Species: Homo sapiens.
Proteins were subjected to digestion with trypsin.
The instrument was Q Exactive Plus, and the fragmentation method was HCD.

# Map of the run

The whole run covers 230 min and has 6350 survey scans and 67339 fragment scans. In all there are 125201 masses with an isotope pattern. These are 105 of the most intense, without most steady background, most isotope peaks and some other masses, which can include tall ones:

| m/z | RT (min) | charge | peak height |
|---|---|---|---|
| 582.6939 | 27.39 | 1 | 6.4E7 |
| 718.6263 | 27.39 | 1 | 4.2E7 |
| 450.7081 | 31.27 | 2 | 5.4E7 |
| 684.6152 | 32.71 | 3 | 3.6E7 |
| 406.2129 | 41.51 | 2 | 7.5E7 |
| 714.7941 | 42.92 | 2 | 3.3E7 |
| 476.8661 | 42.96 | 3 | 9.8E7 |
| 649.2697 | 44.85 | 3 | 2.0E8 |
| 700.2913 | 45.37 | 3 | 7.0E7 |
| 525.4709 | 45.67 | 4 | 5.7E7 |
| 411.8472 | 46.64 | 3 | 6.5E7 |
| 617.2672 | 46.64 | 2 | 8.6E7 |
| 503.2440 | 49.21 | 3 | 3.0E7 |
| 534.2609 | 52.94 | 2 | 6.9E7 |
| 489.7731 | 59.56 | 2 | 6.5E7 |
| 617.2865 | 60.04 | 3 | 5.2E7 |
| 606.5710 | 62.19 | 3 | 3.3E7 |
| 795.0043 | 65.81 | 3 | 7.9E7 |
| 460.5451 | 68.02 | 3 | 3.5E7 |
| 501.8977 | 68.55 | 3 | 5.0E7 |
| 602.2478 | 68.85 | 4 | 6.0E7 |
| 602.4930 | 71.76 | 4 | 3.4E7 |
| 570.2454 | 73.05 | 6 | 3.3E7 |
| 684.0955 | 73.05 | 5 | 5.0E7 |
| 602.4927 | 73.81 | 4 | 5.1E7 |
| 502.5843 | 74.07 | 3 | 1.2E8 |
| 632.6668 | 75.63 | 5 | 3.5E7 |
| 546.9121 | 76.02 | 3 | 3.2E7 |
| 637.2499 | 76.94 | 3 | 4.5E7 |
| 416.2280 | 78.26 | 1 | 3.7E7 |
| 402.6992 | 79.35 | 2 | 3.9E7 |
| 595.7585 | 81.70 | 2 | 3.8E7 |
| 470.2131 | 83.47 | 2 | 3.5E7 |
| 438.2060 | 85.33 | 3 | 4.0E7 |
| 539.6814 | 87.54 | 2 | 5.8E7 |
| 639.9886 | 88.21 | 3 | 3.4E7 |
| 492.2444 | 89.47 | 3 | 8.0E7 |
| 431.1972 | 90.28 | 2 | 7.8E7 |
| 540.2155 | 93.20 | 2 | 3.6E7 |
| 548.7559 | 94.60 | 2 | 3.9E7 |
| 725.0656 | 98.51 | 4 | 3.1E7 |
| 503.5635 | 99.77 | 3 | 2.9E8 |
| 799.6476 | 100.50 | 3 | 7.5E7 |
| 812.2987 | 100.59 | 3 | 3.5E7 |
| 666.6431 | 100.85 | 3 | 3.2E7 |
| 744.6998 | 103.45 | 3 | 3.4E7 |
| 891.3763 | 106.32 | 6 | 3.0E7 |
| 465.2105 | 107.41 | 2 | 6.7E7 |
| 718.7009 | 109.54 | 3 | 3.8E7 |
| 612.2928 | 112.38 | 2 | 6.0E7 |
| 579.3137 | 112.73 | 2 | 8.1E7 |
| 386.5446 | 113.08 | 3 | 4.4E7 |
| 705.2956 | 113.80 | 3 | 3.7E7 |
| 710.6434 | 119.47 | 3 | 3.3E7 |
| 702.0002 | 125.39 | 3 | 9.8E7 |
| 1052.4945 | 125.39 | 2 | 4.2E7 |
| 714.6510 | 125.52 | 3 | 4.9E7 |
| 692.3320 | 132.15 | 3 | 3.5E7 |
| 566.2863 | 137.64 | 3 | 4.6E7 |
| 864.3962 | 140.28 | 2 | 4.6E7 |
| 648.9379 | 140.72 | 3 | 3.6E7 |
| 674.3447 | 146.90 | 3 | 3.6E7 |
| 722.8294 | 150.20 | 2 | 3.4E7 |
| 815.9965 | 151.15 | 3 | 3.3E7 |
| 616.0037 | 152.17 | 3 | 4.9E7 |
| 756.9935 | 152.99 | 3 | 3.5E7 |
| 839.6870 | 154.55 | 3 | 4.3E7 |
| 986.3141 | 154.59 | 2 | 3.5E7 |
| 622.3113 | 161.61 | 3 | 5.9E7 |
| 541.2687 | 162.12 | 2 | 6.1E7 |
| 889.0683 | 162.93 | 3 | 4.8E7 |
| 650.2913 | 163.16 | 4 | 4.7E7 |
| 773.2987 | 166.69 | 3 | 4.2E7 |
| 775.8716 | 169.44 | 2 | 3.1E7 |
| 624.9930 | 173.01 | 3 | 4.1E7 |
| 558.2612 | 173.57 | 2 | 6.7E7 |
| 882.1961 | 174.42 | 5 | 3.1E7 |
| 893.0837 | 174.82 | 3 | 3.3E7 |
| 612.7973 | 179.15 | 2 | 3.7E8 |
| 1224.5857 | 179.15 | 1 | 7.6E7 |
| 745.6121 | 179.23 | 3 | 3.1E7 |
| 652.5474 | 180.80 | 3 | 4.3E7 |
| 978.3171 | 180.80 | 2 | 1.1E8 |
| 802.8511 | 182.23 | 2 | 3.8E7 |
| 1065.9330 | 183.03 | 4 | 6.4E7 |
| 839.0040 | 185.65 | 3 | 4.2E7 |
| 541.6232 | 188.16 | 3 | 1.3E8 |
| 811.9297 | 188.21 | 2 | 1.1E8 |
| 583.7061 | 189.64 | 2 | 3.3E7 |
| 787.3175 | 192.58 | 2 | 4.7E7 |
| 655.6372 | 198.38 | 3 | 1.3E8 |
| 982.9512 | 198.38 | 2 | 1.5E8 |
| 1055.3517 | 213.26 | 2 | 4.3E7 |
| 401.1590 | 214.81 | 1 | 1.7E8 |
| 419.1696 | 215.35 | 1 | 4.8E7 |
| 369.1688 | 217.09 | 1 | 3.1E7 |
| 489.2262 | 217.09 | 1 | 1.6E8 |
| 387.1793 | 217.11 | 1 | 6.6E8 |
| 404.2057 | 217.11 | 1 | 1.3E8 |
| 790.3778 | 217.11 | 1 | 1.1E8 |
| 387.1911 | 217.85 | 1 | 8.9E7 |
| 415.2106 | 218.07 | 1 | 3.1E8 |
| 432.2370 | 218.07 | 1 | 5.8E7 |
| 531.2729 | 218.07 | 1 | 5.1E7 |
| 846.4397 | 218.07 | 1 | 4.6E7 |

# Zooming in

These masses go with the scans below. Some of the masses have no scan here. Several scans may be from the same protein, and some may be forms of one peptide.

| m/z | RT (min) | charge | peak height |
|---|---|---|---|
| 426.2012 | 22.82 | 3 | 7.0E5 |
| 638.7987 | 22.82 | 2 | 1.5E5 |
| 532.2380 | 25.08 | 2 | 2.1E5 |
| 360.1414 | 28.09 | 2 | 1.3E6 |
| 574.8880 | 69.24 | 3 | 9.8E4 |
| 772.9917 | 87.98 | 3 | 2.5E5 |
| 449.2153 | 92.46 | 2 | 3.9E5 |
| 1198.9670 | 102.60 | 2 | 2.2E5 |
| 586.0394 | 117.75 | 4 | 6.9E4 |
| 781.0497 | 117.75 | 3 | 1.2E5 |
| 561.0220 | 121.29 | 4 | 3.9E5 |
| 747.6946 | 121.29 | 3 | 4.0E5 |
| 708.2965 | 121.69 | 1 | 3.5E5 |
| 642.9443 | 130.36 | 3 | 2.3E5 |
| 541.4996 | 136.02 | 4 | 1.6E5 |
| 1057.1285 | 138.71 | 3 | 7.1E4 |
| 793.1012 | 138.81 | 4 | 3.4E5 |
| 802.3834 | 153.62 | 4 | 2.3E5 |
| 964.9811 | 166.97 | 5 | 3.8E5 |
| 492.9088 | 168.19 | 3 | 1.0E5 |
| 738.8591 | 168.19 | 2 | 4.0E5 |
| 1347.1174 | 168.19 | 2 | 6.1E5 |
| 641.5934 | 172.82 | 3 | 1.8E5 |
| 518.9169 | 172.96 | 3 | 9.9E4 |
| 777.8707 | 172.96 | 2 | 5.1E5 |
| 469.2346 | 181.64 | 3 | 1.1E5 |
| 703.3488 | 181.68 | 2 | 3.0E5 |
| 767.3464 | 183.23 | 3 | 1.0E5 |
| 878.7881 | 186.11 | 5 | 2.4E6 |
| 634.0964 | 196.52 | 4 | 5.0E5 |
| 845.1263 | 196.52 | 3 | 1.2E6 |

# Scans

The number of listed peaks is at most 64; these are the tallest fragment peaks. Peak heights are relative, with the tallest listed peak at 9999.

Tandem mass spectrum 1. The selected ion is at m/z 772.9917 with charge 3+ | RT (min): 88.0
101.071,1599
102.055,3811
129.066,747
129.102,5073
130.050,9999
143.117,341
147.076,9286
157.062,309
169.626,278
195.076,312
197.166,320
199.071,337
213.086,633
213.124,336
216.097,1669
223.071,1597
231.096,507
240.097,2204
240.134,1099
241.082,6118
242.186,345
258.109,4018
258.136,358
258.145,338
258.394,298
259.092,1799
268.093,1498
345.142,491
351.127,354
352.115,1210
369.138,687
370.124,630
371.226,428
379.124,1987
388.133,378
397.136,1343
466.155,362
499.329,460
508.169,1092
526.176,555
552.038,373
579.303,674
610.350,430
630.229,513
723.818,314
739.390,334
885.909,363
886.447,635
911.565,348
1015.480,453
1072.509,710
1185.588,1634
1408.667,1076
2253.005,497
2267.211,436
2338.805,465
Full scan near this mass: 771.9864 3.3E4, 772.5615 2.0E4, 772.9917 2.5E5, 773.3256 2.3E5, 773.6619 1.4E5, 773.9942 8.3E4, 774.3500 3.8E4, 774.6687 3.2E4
Assignments: 147.076 -> y1 +Q, 242.186 -> b2 +KL, 371.226 -> b3 +E, 499.329 -> b4 +K, 886.447 -> b7 +EEE, 1015.480 -> b8 +E, 1072.509 -> b9 +G, 1185.588 -> b10 +I, 129.066 -> y1-H2O, 130.050 -> y1-NH3, 258.109 -> y2-H2O, 259.092 -> y2-NH3, 388.133 -> y3-NH3, 610.350 -> b5-H2O, 739.390 -> b6-H2O, 216.097 -> SQ internal, 240.134 -> EK-H2O internal, 258.145 -> EK internal, 101.071 -> imm. Q, 102.055 -> imm. E
Leading candidate: KLEKEEEEGISQES(+79.97)SEEEQ
Confidence in the match: 0.40
Could also be: KLEKEEEEGISQESS(+79.97)EEEQ (0.30); KLEKEEEEGIS(+79.97)QESSEEEQ (0.20)
The peaks do not settle the modification site.
Protein: High mobility group protein HMG-I/HMG-Y (HMGA1, P17096)

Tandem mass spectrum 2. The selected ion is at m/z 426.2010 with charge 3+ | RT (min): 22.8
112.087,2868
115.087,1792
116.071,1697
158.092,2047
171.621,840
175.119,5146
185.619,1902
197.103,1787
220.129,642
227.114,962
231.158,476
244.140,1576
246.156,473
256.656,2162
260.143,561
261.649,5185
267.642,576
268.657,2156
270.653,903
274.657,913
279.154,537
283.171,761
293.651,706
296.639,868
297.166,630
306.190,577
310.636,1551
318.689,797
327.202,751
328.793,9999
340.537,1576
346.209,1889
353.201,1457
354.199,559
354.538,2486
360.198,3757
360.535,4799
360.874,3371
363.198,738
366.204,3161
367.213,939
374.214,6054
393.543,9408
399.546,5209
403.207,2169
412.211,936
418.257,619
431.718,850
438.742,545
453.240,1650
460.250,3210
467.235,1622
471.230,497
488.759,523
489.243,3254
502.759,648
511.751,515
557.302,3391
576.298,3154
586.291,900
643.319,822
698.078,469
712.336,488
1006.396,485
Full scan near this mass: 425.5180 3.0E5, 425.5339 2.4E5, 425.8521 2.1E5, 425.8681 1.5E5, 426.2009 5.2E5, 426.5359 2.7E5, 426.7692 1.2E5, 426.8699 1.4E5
Assignments: 175.119 -> y1 +R, 246.156 -> y2 +A, 374.214 -> y4 +GA, 489.243 -> y5 +D, 586.291 -> y6 +P, 293.651 -> y6 2+, 643.319 -> y7 +G, 185.619 -> b3 2+ +GRR, 158.092 -> y1-NH3, 471.230 -> y5-H2O, 712.336 -> y8-H3PO4, 197.103 -> b2-NH3, 353.201 -> b3-NH3, 268.657 -> b5-H3PO4 2+, 297.166 -> b6-H3PO4 2+, 403.207 -> b8-H3PO4 2+, 431.718 -> b9-H3PO4 2+, 467.235 -> b10-H3PO4 2+, 502.759 -> b11-H3PO4 2+, 393.543 -> p-H3PO4 3+, 112.087 -> imm. R-NH3
Leading candidate: GRRPS(+79.97)GPDGAAR
Confidence in the match: 0.99
Could also be: none
Protein: Polyhomeotic-like protein 3 (PHC3, Q8NDX5)

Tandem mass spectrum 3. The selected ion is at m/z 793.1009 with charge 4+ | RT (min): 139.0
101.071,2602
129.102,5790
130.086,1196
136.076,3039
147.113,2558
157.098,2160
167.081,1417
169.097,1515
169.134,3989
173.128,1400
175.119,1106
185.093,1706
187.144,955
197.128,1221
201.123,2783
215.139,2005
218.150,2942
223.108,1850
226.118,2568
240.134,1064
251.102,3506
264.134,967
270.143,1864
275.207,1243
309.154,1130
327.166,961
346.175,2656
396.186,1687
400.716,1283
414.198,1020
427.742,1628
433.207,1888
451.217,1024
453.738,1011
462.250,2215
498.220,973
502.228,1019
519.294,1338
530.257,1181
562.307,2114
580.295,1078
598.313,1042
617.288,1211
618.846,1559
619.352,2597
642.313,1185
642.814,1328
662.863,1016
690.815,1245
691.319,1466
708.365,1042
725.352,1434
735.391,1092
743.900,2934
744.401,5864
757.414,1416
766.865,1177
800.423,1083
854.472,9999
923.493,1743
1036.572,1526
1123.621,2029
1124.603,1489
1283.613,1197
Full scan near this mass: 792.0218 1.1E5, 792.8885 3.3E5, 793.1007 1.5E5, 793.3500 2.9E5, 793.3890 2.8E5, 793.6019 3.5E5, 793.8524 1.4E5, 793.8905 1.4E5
Assignments: 147.113 -> y1 +K, 218.150 -> y2 +A, 800.423 -> y7, 400.716 -> y7 2+, 1283.613 -> y12, 642.313 -> y12 2+, 185.093 -> b2 +SP, 414.198 -> b4 +QT, 598.313 -> b6 +LA, 129.102 -> y1-H2O, 130.086 -> y1-NH3, 201.123 -> y2-NH3, 725.352 -> y14-H3PO4 2+, 167.081 -> b2-H2O, 396.186 -> b4-H2O, 157.098 -> a2, 240.134 -> PAA internal, 309.154 -> PQT-H2O internal, 327.166 -> PQT internal, 498.220 -> PVGED internal, 101.071 -> imm. Q, 642.814 -> y12 2+ isotope
Leading candidate: SPQTLAPVGEDAM(+15.99)KT(+79.97)PS(+79.97)PAAEDAREPEAK
Confidence in the match: 0.90
Could also be: none
Protein: Symplekin (SYMPK, Q92797)

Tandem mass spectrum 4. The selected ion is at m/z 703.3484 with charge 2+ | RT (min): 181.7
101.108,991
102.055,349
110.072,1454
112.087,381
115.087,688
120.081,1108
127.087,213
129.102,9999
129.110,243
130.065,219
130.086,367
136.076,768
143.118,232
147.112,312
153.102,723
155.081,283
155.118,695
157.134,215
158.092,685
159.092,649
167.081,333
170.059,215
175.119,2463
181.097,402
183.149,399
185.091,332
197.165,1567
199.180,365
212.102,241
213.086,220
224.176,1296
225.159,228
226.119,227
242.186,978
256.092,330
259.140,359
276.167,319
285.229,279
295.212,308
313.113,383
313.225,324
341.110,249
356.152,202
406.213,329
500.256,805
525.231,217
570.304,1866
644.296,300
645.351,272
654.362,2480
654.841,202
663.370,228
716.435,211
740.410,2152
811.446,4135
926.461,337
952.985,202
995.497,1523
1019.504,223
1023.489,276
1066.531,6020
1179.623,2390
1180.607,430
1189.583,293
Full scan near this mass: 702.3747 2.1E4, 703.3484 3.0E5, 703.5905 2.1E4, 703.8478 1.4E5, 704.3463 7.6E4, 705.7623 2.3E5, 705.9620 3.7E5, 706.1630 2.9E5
Assignments: 175.119 -> y1 +R, 276.167 -> y2 +T, 570.304 -> y4 +FF, 740.410 -> y6 +GI, 811.446 -> y7 +A, 242.186 -> b2 +KL, 313.225 -> b3 +A, 158.092 -> y1-NH3, 259.140 -> y2-NH3, 406.213 -> y3-NH3, 995.497 -> y9-H3PO4, 1066.531 -> y10-H3PO4, 1179.623 -> y11-H3PO4, 224.176 -> b2-H2O, 225.159 -> b2-NH3, 295.212 -> b3-H2O, 101.108 -> a1, 285.229 -> a3, 654.362 -> p-H3PO4 2+, 112.087 -> imm. R-NH3, 120.081 -> imm. F
Leading candidate: KLAS(+79.97)DAGIFFTR
Confidence in the match: 0.99
Could also be: none
Protein: Endophilin-B2 (SH3GLB2, Q9NR46)

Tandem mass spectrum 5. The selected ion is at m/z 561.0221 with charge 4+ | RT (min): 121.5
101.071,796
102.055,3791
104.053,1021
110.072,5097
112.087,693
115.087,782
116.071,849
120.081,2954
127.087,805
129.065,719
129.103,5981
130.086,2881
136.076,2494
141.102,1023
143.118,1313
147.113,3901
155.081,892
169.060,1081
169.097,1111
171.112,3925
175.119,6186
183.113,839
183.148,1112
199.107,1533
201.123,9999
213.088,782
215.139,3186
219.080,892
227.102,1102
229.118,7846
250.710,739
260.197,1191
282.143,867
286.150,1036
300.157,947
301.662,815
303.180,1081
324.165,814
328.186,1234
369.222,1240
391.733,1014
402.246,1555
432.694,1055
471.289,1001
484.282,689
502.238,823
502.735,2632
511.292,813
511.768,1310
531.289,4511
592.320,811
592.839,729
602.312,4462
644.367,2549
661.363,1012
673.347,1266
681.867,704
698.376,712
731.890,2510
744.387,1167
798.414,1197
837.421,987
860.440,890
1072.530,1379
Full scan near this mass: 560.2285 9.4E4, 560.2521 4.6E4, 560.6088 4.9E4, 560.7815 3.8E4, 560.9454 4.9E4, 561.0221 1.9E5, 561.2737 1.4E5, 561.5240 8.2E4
Assignments: 175.119 -> y1 +R, 303.180 -> y2 +Q, 402.246 -> y3 +V, 531.289 -> y4 +E, 644.367 -> y5 +L, 860.440 -> y7 +TD, 1072.530 -> y9 +PD, 229.118 -> b2 +VE, 328.186 -> b3 +V, 286.150 -> y2-NH3, 837.421 -> y15-H3PO4 2+, 201.123 -> a2, 282.143 -> EVA-H2O internal, 300.157 -> EVA internal, 101.071 -> imm. Q, 102.055 -> imm. E, 110.072 -> imm. H, 112.087 -> imm. R-NH3
Leading candidate: VEVAAPAHRGT(+79.97)PDTDLEVQR
Confidence in the match: 0.98
Could also be: none
Protein: Ataxin-1-like (ATXN1L, P0C7T5)

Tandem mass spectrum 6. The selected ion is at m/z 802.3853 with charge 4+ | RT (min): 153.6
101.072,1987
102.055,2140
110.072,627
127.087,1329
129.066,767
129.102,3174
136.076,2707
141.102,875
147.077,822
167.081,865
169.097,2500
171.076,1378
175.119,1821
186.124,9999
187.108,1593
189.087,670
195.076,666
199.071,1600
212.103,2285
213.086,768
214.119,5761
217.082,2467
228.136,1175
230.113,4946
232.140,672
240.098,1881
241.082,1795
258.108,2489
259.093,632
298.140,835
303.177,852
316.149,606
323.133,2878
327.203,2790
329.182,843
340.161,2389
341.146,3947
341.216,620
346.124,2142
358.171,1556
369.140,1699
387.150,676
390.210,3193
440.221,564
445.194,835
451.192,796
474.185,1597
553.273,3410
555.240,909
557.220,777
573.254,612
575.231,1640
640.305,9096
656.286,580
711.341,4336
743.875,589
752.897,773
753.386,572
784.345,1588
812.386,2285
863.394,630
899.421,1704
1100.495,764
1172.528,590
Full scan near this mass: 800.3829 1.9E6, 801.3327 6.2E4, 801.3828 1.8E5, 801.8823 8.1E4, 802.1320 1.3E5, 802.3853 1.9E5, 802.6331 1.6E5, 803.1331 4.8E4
Assignments: 175.119 -> y1 +R, 232.140 -> y2 +G, 303.177 -> y3 +A, 390.210 -> y4 +S, 553.273 -> y5 +Y, 640.305 -> y6 +S, 711.341 -> y7 +A, 812.386 -> y8 +T, 899.421 -> y9 +S, 1100.495 -> y12 +GGS, 214.119 -> b2 +NV, 327.203 -> b3 +L, 863.394 -> y19-H3PO4 2+, 186.124 -> a2, 129.066 -> AG internal, 171.076 -> ST-H2O internal, 189.087 -> ST internal, 212.103 -> GTA-H2O internal, 228.136 -> LN internal, 230.113 -> GTA internal, 329.182 -> SLQ internal, 341.216 -> LLN internal, 101.072 -> imm. Q, 102.055 -> imm. E, 136.076 -> imm. Y
Leading candidate: NVLLNSLQKEDKS(+79.97)PETGTAGGSSTASYSAGR as its M+1 isotope
Confidence in the match: 0.60
Could also be: NVLLNS(+79.97)LQKEDKSPETGTAGGSSTASYSAGR as its M+1 isotope (0.15); NVLLNSLQKEDKSPETGT(+79.97)AGGSSTASYSAGR as its M+1 isotope (0.05); NVLLNSLQKEDKSPET(+79.97)GTAGGSSTASYSAGR as its M+1 isotope (0.05)
The peaks do not settle the modification site.
Protein: Biorientation of chromosomes in cell division protein 1-like 1 (BOD1L1, Q8NFC6)

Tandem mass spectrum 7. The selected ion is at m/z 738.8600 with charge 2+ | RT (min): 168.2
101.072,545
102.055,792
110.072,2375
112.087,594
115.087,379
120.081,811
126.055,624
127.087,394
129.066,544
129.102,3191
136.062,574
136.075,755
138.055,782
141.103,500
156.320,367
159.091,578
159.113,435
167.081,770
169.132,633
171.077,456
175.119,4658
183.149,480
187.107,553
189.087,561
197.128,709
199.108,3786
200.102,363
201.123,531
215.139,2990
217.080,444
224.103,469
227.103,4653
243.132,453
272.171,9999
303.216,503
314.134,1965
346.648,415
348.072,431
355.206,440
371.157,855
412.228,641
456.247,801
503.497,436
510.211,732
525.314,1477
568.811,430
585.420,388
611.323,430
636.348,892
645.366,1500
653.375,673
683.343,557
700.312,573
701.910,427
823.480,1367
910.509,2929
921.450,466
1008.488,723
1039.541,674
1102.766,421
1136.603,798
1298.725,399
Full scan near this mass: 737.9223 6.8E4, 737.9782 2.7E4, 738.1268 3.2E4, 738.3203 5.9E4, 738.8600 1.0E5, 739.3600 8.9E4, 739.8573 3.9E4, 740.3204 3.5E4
Assignments: 175.119 -> y1 +R, 272.171 -> y2 +P, 510.211 -> y4 +GT(+79.97), 921.450 -> y8, 1008.488 -> y9 +S, 243.132 -> b2 +EL, 355.206 -> y3-H3PO4, 412.228 -> y4-H3PO4, 525.314 -> y5-H3PO4, 653.375 -> y6-H3PO4, 823.480 -> y8-H3PO4, 910.509 -> y9-H3PO4, 1039.541 -> y10-H3PO4, 1136.603 -> y11-H3PO4, 568.811 -> y11-H3PO4 2+, 102.055 -> a1, 215.139 -> a2, 189.087 -> ES-CO internal, 199.108 -> PE-CO internal, 217.080 -> ES internal, 227.103 -> PE internal, 314.134 -> PES internal, 371.157 -> PESG internal, 101.072 -> imm. Q, 112.087 -> imm. R-NH3
Leading candidate: ELPESGIQLGT(+79.97)PR
Confidence in the match: 0.99
Could also be: none
Protein: Translation initiation factor eIF2B subunit delta (EIF2B4, Q9UI10)

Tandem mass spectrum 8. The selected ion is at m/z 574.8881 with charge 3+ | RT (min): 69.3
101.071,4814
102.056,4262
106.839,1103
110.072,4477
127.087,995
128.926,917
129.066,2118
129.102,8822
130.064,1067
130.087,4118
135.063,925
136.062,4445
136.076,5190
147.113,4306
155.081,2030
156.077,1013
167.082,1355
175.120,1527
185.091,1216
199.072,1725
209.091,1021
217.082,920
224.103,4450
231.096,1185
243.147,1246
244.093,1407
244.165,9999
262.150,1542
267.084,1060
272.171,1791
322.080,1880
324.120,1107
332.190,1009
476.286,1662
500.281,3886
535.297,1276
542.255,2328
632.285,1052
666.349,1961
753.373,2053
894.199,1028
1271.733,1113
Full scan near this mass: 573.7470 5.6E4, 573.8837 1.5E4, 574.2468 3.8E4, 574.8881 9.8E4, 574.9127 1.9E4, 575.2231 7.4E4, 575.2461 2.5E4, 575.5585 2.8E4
Assignments: 147.113 -> y1 +K, 244.165 -> y2 +P, 666.349 -> y6, 753.373 -> y7 +S, 129.066 -> b2 +GA, 244.093 -> b3 +D, 129.102 -> y1-H2O, 130.087 -> y1-NH3, 101.071 -> a2, 102.056 -> imm. E, 136.076 -> imm. Y
Leading candidate: GADNDGSGS(+79.97)ESGYTTPK
Confidence in the match: 0.45
Could also be: GADNDGS(+79.97)GSESGYTTPK (0.40); other (0.15)
The peaks do not settle the modification site.
Protein: FMR1-interacting protein NUFIP2 (NUFIP2, Q7Z417)

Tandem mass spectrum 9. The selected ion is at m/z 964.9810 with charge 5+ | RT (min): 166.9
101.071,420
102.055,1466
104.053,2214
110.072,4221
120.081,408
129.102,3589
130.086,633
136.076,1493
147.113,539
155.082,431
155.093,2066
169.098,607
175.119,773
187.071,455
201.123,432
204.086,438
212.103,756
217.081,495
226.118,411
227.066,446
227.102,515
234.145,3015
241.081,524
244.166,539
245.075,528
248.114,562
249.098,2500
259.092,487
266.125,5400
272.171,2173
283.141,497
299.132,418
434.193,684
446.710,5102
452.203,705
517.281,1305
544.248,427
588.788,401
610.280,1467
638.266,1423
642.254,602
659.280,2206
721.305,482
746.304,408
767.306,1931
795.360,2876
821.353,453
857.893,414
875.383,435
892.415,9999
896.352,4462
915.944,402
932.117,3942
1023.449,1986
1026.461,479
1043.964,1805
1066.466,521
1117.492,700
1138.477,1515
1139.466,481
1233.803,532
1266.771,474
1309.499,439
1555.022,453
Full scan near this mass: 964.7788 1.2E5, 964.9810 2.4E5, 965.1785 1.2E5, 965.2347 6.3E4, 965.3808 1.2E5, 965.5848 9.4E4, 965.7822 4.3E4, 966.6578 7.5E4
Assignments: 147.113 -> y1 +K, 234.145 -> y2 +S, 610.280 -> y5 +NFD, 795.360 -> y7 +GQ, 892.415 -> y8 +P, 446.710 -> y8 2+, 1023.449 -> y9 +M, 1138.477 -> y10 +D, 266.125 -> b2 +HQ, 452.203 -> b3 +W, 638.266 -> b5 +GE, 767.306 -> b6 +E, 896.352 -> b7 +E, 129.102 -> y1-H2O, 130.086 -> y1-NH3, 721.305 -> y6-NH3, 875.383 -> y8-NH3, 248.114 -> b2-H2O, 249.098 -> b2-NH3, 434.193 -> b3-H2O, 155.082 -> PG internal, 187.071 -> GE internal, 212.103 -> PN internal, 217.081 -> SE internal, 227.066 -> ED-H2O internal, 227.102 -> EP internal, 241.081 -> EE-H2O internal, 245.075 -> ED internal, 259.092 -> EE internal, 283.141 -> PGQ internal, 544.248 -> PGQNF internal, 659.280 -> PGQNFD internal, 101.071 -> imm. Q, 102.055 -> imm. E, 104.053 -> imm. M, 110.072 -> imm. H, 120.081 -> imm. F, 136.076 -> imm. Y
Leading candidate: HQWGEEEPNS(+79.97)QMEKDHNSEDEDEDKYADDIDMPGQNFDSK as its M+2 isotope
Confidence in the match: 0.55
Could also be: HQWGEEEPNSQMEKDHNS(+79.97)EDEDEDKYADDIDMPGQNFDSK as its M+2 isotope (0.15); HQWGEEEPNSQMEKDHNSEDEDEDKY(+79.97)ADDIDMPGQNFDSK as its M+2 isotope (0.10); other (0.20)
The peaks do not settle the modification site.
Protein: Pre-mRNA-splicing factor SLU7 (SLU7, O95391), if the peptide is right

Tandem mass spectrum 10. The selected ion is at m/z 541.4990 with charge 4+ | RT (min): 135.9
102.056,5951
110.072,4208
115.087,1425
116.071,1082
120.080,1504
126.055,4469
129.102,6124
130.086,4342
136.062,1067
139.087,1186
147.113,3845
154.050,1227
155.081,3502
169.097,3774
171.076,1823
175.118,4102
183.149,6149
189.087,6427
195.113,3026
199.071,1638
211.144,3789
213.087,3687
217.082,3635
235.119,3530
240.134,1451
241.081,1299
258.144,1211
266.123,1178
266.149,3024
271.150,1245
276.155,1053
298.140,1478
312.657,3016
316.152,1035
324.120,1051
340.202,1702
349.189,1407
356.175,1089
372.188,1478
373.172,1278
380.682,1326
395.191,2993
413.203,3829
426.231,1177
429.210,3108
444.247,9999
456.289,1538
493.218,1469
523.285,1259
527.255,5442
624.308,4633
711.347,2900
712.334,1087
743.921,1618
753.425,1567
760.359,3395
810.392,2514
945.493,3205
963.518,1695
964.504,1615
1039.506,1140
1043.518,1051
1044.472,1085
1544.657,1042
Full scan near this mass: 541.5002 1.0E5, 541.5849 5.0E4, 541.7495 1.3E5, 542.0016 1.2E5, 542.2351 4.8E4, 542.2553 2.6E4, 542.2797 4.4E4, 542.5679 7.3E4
Assignments: 147.113 -> y1 +K, 527.255 -> y4 +HQD, 624.308 -> y5 +P, 312.657 -> y5 2+, 711.347 -> y6 +S, 356.175 -> y6 2+, 217.082 -> b2 +SE, 129.102 -> y1-H2O, 130.086 -> y1-NH3, 372.188 -> y3-H2O, 373.172 -> y3-NH3, 199.071 -> b2-H2O, 189.087 -> a2, 760.359 -> PFRETE internal, 102.056 -> imm. E, 110.072 -> imm. H, 120.080 -> imm. F
Leading candidate: SES(+79.97)PFRETEPLVSPHQDK
Confidence in the match: 0.45
Could also be: SESPFRET(+79.97)EPLVSPHQDK (0.40)
The peaks do not settle the modification site.
Protein: Histone-lysine N-methyltransferase SETD2 (SETD2, Q9BYW2)

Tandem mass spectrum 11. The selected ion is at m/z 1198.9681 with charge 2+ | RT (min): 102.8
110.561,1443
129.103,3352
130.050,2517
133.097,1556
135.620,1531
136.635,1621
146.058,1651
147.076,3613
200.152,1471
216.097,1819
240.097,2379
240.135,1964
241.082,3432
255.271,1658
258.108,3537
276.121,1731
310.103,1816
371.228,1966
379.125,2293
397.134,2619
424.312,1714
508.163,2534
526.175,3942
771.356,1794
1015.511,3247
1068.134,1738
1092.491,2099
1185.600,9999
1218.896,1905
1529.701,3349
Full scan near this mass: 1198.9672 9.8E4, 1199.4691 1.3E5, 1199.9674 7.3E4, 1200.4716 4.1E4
Assignments: 147.076 -> y1 +Q, 276.121 -> y2 +E, 371.228 -> b3 +KLE, 1185.600 -> b10, 130.050 -> y1-NH3, 258.108 -> y2-H2O
Leading candidate: KLEKEEEEGISQES(+79.97)S(+79.97)EEEQ
Confidence in the match: 0.50
Could also be: KLEKEEEEGIS(+79.97)QES(+79.97)SEEEQ (0.20); KLEKEEEEGIS(+79.97)QESS(+79.97)EEEQ (0.20)
The peaks do not settle the modification site.
Protein: High mobility group protein HMG-I/HMG-Y (HMGA1, P17096)

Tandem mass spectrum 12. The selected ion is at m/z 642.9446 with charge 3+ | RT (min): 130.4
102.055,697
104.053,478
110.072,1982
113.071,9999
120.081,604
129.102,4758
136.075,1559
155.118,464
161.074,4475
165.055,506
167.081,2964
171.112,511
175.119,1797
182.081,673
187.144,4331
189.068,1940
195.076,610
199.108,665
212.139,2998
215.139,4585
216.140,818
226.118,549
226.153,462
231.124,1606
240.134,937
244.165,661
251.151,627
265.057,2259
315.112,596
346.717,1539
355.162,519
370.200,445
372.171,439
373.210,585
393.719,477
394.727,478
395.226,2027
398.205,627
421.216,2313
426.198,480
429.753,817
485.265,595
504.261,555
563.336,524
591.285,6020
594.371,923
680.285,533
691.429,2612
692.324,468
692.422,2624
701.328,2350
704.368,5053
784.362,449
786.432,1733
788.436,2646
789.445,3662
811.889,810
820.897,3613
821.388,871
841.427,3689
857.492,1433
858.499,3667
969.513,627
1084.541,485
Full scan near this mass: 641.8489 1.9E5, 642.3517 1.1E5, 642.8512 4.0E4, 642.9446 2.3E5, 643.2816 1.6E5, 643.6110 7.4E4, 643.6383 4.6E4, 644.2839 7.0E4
Assignments: 175.119 -> y1 +R, 504.261 -> y4 +SQN, 591.285 -> y5 +S, 704.368 -> y6 +L, 841.427 -> y7 +H, 421.216 -> y7 2+, 969.513 -> y8 +K, 485.265 -> y8 2+, 1084.541 -> y9 +D, 701.328 -> y12 2+ +DAM, 189.068 -> b2 +GM, 692.324 -> y12-H2O 2+, 820.897 -> y15-H3PO4 2+, 315.112 -> b4-H3PO4, 161.074 -> a2, 104.053 -> imm. M, 110.072 -> imm. H
Leading candidate: GMGS(+79.97)LDAMDKHLSSQNR
Confidence in the match: 0.99
Could also be: none
Protein: Inosine-5'-monophosphate dehydrogenase 2 (IMPDH2, P12268)

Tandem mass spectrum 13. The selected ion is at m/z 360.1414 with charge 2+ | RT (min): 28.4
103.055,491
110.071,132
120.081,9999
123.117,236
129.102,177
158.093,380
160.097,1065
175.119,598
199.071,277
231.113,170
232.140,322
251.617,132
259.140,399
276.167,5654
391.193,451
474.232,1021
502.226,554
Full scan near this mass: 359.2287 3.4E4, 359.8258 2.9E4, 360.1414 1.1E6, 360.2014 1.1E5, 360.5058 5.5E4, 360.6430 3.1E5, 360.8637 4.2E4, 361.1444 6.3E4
Assignments: none made
Leading candidate: no confident match

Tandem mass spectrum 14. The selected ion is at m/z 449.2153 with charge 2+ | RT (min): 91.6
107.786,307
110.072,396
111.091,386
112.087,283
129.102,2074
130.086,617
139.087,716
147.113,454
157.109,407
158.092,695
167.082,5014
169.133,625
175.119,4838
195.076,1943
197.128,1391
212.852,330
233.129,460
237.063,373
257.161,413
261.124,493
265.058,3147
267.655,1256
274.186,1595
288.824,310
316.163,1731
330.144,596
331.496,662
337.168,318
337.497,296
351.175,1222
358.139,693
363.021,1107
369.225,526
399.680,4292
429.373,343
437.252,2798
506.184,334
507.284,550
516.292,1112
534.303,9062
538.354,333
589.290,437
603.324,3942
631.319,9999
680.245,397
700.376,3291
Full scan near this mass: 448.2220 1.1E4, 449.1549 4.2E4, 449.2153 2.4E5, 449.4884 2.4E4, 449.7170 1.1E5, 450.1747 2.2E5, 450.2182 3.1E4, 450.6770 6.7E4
Assignments: 175.119 -> y1 +R, 274.186 -> y2 +V, 437.252 -> y3 +Y, 534.303 -> y4 +P, 267.655 -> y4 2+, 399.680 -> y6 2+ +PS(+79.97), 197.128 -> b2 +VP, 157.109 -> y1-H2O, 158.092 -> y1-NH3, 257.161 -> y2-NH3, 516.292 -> y4-H2O, 603.324 -> y5-H3PO4, 700.376 -> y6-H3PO4, 169.133 -> a2, 233.129 -> PY-CO internal, 237.063 -> PS(+79.97)-CO internal, 261.124 -> PY internal, 265.058 -> PS(+79.97) internal, 112.087 -> imm. R-NH3
Leading candidate: VPS(+79.97)PYVR
Confidence in the match: 0.99
Could also be: none
Protein: Autism susceptibility gene 2 protein (AUTS2, Q8WXX7)

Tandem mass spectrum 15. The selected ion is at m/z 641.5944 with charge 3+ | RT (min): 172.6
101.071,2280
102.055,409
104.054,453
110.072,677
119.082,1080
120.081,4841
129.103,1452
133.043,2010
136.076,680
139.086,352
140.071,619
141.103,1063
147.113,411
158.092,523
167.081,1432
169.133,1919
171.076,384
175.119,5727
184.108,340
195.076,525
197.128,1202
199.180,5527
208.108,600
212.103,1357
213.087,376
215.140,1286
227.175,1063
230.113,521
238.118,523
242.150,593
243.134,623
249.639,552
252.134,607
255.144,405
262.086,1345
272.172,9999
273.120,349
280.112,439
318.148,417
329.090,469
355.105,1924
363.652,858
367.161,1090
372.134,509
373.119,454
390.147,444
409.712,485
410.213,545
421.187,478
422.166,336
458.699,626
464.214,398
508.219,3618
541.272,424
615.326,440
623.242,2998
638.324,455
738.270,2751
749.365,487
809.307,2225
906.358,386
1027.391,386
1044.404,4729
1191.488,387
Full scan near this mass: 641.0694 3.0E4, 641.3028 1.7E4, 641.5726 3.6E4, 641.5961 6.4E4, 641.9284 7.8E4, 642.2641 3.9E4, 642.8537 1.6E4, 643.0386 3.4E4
Assignments: 175.119 -> y1 +R, 421.187 -> y3 +MD, 508.219 -> y4 +S, 623.242 -> y5 +D, 738.270 -> y6 +D, 809.307 -> y7 +A, 906.358 -> y8 +P, 227.175 -> b2 +LL, 158.092 -> y1-NH3, 273.120 -> y2-NH3, 199.180 -> a2, 101.071 -> imm. Q, 104.054 -> imm. M, 120.081 -> imm. F, 133.043 -> imm. C(cam)
Leading candidate: LLQTC(+57.02)FS(+79.97)SPADDSMDR
Confidence in the match: 0.45
Could also be: LLQTC(+57.02)FSS(+79.97)PADDSMDR (0.45); LLQT(+79.97)C(+57.02)FSSPADDSMDR (0.10)
The peaks do not settle the modification site.
Protein: Hsp70-binding protein 1 (HSPBP1, Q9NZL4)

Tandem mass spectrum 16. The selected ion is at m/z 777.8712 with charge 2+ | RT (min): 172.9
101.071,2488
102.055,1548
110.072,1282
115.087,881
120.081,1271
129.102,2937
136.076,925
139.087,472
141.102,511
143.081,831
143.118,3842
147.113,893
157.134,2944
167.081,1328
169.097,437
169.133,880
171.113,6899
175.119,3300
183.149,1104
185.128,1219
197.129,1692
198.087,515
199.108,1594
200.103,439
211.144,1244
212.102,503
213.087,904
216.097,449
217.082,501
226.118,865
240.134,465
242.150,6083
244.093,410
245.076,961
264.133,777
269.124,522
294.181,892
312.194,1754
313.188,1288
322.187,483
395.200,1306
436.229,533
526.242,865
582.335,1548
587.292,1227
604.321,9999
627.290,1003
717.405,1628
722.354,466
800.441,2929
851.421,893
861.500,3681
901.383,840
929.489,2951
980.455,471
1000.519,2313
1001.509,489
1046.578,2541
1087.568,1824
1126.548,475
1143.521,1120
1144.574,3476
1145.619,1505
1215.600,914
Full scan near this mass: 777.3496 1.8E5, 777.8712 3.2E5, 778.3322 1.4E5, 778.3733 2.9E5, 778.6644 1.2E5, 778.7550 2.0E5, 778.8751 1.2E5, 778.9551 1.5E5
Assignments: 175.119 -> y1 +R, 322.187 -> y2 +F, 436.229 -> y3 +N, 604.321 -> y5 +PA, 717.405 -> y6 +L, 171.113 -> b2 +GL, 242.150 -> b3 +A, 313.188 -> b4 +A, 587.292 -> y5-NH3, 800.441 -> y7-H3PO4, 929.489 -> y8-H3PO4, 1000.519 -> y9-H3PO4, 1144.574 -> y11-H3PO4, 143.118 -> a2, 115.087 -> AA-CO internal, 141.102 -> PA-CO internal, 143.081 -> AA internal, 157.134 -> LA-CO internal, 169.097 -> PA internal, 183.149 -> LP-CO internal, 185.128 -> LA internal, 198.087 -> AGS-H2O internal, 200.103 -> AAG internal, 211.144 -> LP internal, 216.097 -> AGS internal, 102.055 -> imm. E, 120.081 -> imm. F
Leading candidate: GLAAGSAET(+79.97)LPANFR
Confidence in the match: 0.99
Could also be: none
Protein: Liprin-alpha-1 (PPFIA1, Q13136)

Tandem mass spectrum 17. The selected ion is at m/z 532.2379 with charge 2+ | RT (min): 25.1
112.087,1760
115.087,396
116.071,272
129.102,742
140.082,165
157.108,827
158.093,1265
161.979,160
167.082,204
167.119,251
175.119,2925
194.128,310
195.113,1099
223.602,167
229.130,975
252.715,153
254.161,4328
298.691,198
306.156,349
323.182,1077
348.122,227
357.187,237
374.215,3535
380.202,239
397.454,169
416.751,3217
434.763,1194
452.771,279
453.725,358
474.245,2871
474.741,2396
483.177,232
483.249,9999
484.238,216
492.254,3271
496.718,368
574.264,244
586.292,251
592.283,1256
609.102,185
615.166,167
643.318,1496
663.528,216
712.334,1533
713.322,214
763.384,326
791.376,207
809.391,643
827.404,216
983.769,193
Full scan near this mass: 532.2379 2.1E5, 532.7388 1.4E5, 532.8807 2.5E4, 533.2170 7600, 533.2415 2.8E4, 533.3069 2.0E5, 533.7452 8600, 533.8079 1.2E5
Compared with scan 2, this peptide measures about 213.12 Da lighter. Recurring here: that scan's y1, y4, y6 and y7.
Assignments: 175.119 -> y1 +R, 374.215 -> y4 +GAA, 586.292 -> y6 +PD, 643.318 -> y7 +G, 254.161 -> b2 +RP, 157.108 -> y1-H2O, 158.093 -> y1-NH3, 229.130 -> y2-NH3, 357.187 -> y4-NH3, 712.334 -> y8-H3PO4, 809.391 -> y9-H3PO4, 323.182 -> b3-H3PO4, 380.202 -> b4-H3PO4, 592.283 -> b6-H3PO4, 791.376 -> b9-H3PO4, 483.249 -> p-H3PO4 2+, 112.087 -> imm. R-NH3
Leading candidate: RPS(+79.97)GPDGAAR
Confidence in the match: 0.99
Could also be: none
Protein: Polyhomeotic-like protein 3 (PHC3, Q8NDX5)

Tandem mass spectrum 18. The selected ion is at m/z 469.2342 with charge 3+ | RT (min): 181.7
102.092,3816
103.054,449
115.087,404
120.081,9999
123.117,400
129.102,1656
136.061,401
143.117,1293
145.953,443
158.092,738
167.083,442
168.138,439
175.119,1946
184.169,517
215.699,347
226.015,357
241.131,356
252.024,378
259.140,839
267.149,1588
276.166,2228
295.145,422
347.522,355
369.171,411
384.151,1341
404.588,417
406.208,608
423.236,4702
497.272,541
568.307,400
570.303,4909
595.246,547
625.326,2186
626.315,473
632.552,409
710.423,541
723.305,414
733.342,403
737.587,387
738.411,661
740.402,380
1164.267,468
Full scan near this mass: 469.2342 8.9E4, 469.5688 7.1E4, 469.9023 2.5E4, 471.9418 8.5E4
The same neutral mass as scan 4, at another charge and at about the same time. Recurring here: that scan's y1, y2, y4 and y6.
Assignments: 175.119 -> y1 +R, 276.166 -> y2 +T, 423.236 -> y3 +F, 570.303 -> y4 +F, 740.402 -> y6 +GI, 595.246 -> b5, 723.305 -> b7 +AG, 158.092 -> y1-NH3, 259.140 -> y2-NH3, 406.208 -> y3-NH3, 497.272 -> b5-H3PO4, 568.307 -> b6-H3PO4, 625.326 -> b7-H3PO4, 738.411 -> b8-H3PO4, 267.149 -> FF-CO internal, 295.145 -> FF internal, 120.081 -> imm. F
Leading candidate: KLAS(+79.97)DAGIFFTR
Confidence in the match: 0.99
Could also be: none
Protein: Endophilin-B2 (SH3GLB2, Q9NR46)

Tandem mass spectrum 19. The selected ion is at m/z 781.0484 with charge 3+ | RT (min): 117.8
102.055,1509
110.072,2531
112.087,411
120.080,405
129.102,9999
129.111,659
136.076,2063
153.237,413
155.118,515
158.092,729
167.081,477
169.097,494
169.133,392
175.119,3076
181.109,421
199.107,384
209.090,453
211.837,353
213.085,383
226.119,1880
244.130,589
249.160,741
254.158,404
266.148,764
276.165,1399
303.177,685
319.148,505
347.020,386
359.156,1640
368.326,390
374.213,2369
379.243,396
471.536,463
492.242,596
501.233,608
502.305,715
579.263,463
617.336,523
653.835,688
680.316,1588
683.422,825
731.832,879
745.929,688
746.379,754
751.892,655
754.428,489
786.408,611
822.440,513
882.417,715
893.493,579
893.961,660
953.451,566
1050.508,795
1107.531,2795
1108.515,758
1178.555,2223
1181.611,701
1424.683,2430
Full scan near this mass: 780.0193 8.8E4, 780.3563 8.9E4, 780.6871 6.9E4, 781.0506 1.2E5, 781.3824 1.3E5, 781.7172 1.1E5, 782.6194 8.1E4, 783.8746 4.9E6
Assignments: 175.119 -> y1 +R, 276.165 -> y2 +T, 492.242 -> y4 +SE, 680.316 -> y6 +TS, 882.417 -> y8 +TT, 953.451 -> y9 +A, 1050.508 -> y10 +P, 1107.531 -> y11 +G, 1178.555 -> y12 +A, 653.835 -> y13 2+ +K, 751.892 -> y15 2+ +PV, 244.130 -> b2 +DK, 359.156 -> b3 +D, 158.092 -> y1-NH3, 786.408 -> y16-H3PO4 2+, 226.119 -> b2-H2O, 102.055 -> imm. E, 112.087 -> imm. R-NH3
Leading candidate: DKDVTLS(+79.97)PVKAGPATTTSSETR
Confidence in the match: 0.98
Could also be: none
Protein: Biorientation of chromosomes in cell division protein 1-like 1 (BOD1L1, Q8NFC6)

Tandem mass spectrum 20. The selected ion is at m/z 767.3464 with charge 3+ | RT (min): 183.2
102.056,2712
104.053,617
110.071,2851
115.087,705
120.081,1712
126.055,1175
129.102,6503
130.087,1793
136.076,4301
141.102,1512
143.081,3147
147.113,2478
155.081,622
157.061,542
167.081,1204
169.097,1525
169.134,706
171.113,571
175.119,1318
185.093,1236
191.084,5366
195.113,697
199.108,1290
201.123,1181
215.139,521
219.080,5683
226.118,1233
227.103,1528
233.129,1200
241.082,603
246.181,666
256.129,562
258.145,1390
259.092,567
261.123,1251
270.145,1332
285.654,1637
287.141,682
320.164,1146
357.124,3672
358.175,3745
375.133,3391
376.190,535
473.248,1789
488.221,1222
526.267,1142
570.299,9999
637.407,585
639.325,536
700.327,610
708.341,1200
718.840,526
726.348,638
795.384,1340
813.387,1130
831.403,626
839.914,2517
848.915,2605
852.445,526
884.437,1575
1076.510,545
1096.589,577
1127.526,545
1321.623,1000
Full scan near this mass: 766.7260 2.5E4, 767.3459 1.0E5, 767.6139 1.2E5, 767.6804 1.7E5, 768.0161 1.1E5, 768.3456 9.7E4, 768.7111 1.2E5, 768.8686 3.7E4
Assignments: 175.119 -> y1 +R, 376.190 -> y4 +GSG, 473.248 -> y5 +P, 570.299 -> y6 +P, 285.654 -> y6 2+, 219.080 -> b2 +SM, 700.327 -> b7, 639.325 -> y7-H3PO4, 320.164 -> y7-H3PO4 2+, 726.348 -> y8-H3PO4, 813.387 -> y9-H3PO4, 848.915 -> y18-H3PO4 2+, 375.133 -> b4-H2O, 488.221 -> b5-H2O, 191.084 -> a2, 141.102 -> PA-CO internal, 155.081 -> PG internal, 169.097 -> PA internal, 195.113 -> PP internal, 201.123 -> SI internal, 233.129 -> PY-CO internal, 256.129 -> PAS internal, 261.123 -> PY internal, 358.175 -> PPY internal, 526.267 -> PPYPA internal, 104.053 -> imm. M, 136.076 -> imm. Y
Leading candidate: SMSSIPPYPASSLASSS(+79.97)PPGSGR
Confidence in the match: 0.85
Could also be: SMSSIPPYPASSLAS(+79.97)SSPPGSGR (0.05)
The peaks do not settle the modification site.
Protein: Liprin-alpha-1 (PPFIA1, Q13136)

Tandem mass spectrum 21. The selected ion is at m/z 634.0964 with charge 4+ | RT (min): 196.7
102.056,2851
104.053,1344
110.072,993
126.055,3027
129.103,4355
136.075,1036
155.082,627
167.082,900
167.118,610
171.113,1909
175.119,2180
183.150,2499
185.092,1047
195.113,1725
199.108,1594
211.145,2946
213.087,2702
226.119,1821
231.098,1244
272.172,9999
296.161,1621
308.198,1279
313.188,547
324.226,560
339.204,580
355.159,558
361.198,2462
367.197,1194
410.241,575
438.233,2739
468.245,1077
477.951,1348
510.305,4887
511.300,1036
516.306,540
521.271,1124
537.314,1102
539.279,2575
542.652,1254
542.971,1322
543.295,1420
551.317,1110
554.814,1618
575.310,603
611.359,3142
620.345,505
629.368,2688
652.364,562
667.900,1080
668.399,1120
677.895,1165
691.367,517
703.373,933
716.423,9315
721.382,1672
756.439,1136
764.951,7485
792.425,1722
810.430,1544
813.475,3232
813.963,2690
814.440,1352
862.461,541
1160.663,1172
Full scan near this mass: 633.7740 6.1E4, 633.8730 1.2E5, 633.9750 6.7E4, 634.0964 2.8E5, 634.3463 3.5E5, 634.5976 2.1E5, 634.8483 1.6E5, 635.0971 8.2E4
Assignments: 175.119 -> y1 +R, 272.172 -> y2 +P, 542.971 -> y15 3+, 862.461 -> y16 2+ +P, 575.310 -> y16 3+, 199.108 -> b2 +TP, 296.161 -> b3 +P, 468.245 -> b5 +TA, 539.279 -> b6 +A, 652.364 -> b7 +L, 810.430 -> b9 +SA, 537.314 -> y5-H3PO4, 511.300 -> y10-H3PO4 2+, 554.814 -> y11-H3PO4 2+, 611.359 -> y12-H3PO4 2+, 667.900 -> y13-H3PO4 2+, 716.423 -> y14-H3PO4 2+, 764.951 -> y15-H3PO4 2+, 813.475 -> y16-H3PO4 2+, 521.271 -> b6-H2O, 721.382 -> b8-H2O, 792.425 -> b9-H2O, 171.113 -> a2, 167.118 -> PP-CO internal, 183.150 -> PL-CO internal, 195.113 -> PP internal, 211.145 -> PL internal, 308.198 -> PPL internal, 324.226 -> PLI internal, 367.197 -> PPTA internal, 438.233 -> PPTAA internal, 551.317 -> PPTAAL internal, 668.399 -> y13-H3PO4 2+ isotope
Leading candidate: TPPTAALSAPPPLISTLGGRPVS(+79.97)PR
Confidence in the match: 0.95
Could also be: none
Protein: Autism susceptibility gene 2 protein (AUTS2, Q8WXX7)

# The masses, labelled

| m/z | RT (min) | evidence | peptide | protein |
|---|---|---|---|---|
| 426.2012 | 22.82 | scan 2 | GRRPS(+79.97)GPDGAAR | PHC3 |
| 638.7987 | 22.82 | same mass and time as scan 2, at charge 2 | GRRPS(+79.97)GPDGAAR | PHC3 |
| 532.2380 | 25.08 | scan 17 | RPS(+79.97)GPDGAAR | PHC3 |
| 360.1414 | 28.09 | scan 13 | unlabelled | - |
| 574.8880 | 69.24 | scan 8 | GADNDGSGS(+79.97)ESGYTTPK (site uncertain) | NUFIP2 |
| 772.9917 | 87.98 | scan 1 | KLEKEEEEGISQES(+79.97)SEEEQ (site uncertain) | HMGA1 |
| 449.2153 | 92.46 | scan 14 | VPS(+79.97)PYVR | AUTS2 |
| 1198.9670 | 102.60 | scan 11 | KLEKEEEEGISQES(+79.97)S(+79.97)EEEQ (site uncertain) | HMGA1 |
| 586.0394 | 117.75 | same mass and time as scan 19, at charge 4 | DKDVTLS(+79.97)PVKAGPATTTSSETR | BOD1L1 |
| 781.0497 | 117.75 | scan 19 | DKDVTLS(+79.97)PVKAGPATTTSSETR | BOD1L1 |
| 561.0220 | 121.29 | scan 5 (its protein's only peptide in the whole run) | VEVAAPAHRGT(+79.97)PDTDLEVQR | ATXN1L (rests on one peptide) |
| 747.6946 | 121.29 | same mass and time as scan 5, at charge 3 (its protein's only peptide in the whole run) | VEVAAPAHRGT(+79.97)PDTDLEVQR | ATXN1L (rests on one peptide) |
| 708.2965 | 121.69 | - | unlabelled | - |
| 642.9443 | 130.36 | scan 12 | GMGS(+79.97)LDAMDKHLSSQNR | IMPDH2 |
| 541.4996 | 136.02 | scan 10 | SES(+79.97)PFRETEPLVSPHQDK (site uncertain) | SETD2 |
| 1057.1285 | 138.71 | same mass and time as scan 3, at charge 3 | SPQTLAPVGEDAM(+15.99)KT(+79.97)PS(+79.97)PAAEDAREPEAK | SYMPK |
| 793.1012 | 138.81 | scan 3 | SPQTLAPVGEDAM(+15.99)KT(+79.97)PS(+79.97)PAAEDAREPEAK | SYMPK |
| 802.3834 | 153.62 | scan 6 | NVLLNSLQKEDKS(+79.97)PETGTAGGSSTASYSAGR as its M+1 isotope (site uncertain) | BOD1L1 |
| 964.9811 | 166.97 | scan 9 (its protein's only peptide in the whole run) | HQWGEEEPNS(+79.97)QMEKDHNSEDEDEDKYADDIDMPGQNFDSK as its M+2 isotope (uncertain) | SLU7, if the peptide is right (rests on one peptide) |
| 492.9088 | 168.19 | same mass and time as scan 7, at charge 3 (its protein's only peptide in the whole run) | ELPESGIQLGT(+79.97)PR | EIF2B4 (rests on one peptide) |
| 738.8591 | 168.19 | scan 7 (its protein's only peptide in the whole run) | ELPESGIQLGT(+79.97)PR | EIF2B4 (rests on one peptide) |
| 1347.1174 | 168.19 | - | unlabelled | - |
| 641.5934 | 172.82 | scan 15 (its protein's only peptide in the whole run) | LLQTC(+57.02)FS(+79.97)SPADDSMDR (site uncertain) | HSPBP1 (rests on one peptide) |
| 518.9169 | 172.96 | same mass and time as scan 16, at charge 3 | GLAAGSAET(+79.97)LPANFR | PPFIA1 |
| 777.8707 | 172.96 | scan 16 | GLAAGSAET(+79.97)LPANFR | PPFIA1 |
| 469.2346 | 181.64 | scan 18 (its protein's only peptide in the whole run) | KLAS(+79.97)DAGIFFTR | SH3GLB2 (rests on one peptide) |
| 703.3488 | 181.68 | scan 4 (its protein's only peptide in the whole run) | KLAS(+79.97)DAGIFFTR | SH3GLB2 (rests on one peptide) |
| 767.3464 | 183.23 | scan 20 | SMSSIPPYPASSLASSS(+79.97)PPGSGR (site uncertain) | PPFIA1 |
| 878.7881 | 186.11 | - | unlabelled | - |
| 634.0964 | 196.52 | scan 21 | TPPTAALSAPPPLISTLGGRPVS(+79.97)PR | AUTS2 |
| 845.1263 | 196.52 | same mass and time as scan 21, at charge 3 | TPPTAALSAPPPLISTLGGRPVS(+79.97)PR | AUTS2 |

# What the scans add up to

- Scans 2 and 17: 2 peptides of Polyhomeotic-like protein 3 (PHC3, Q8NDX5). These scans cover residues 838-849 of its 983 residues.
- Scans 6 and 19: 2 peptides of Biorientation of chromosomes in cell division protein 1-like 1 (BOD1L1, Q8NFC6). These scans cover residues 1525-1546 and 2463-2493 of its 3051 residues.
- Scans 14 and 21: 2 peptides of Autism susceptibility gene 2 protein (AUTS2, Q8WXX7). These scans cover residues 939-945 and 1211-1235 of its 1259 residues.
- Scans 16 and 20: 2 peptides of Liprin-alpha-1 (PPFIA1, Q13136). These scans cover residues 677-699 and 1151-1165 of its 1202 residues.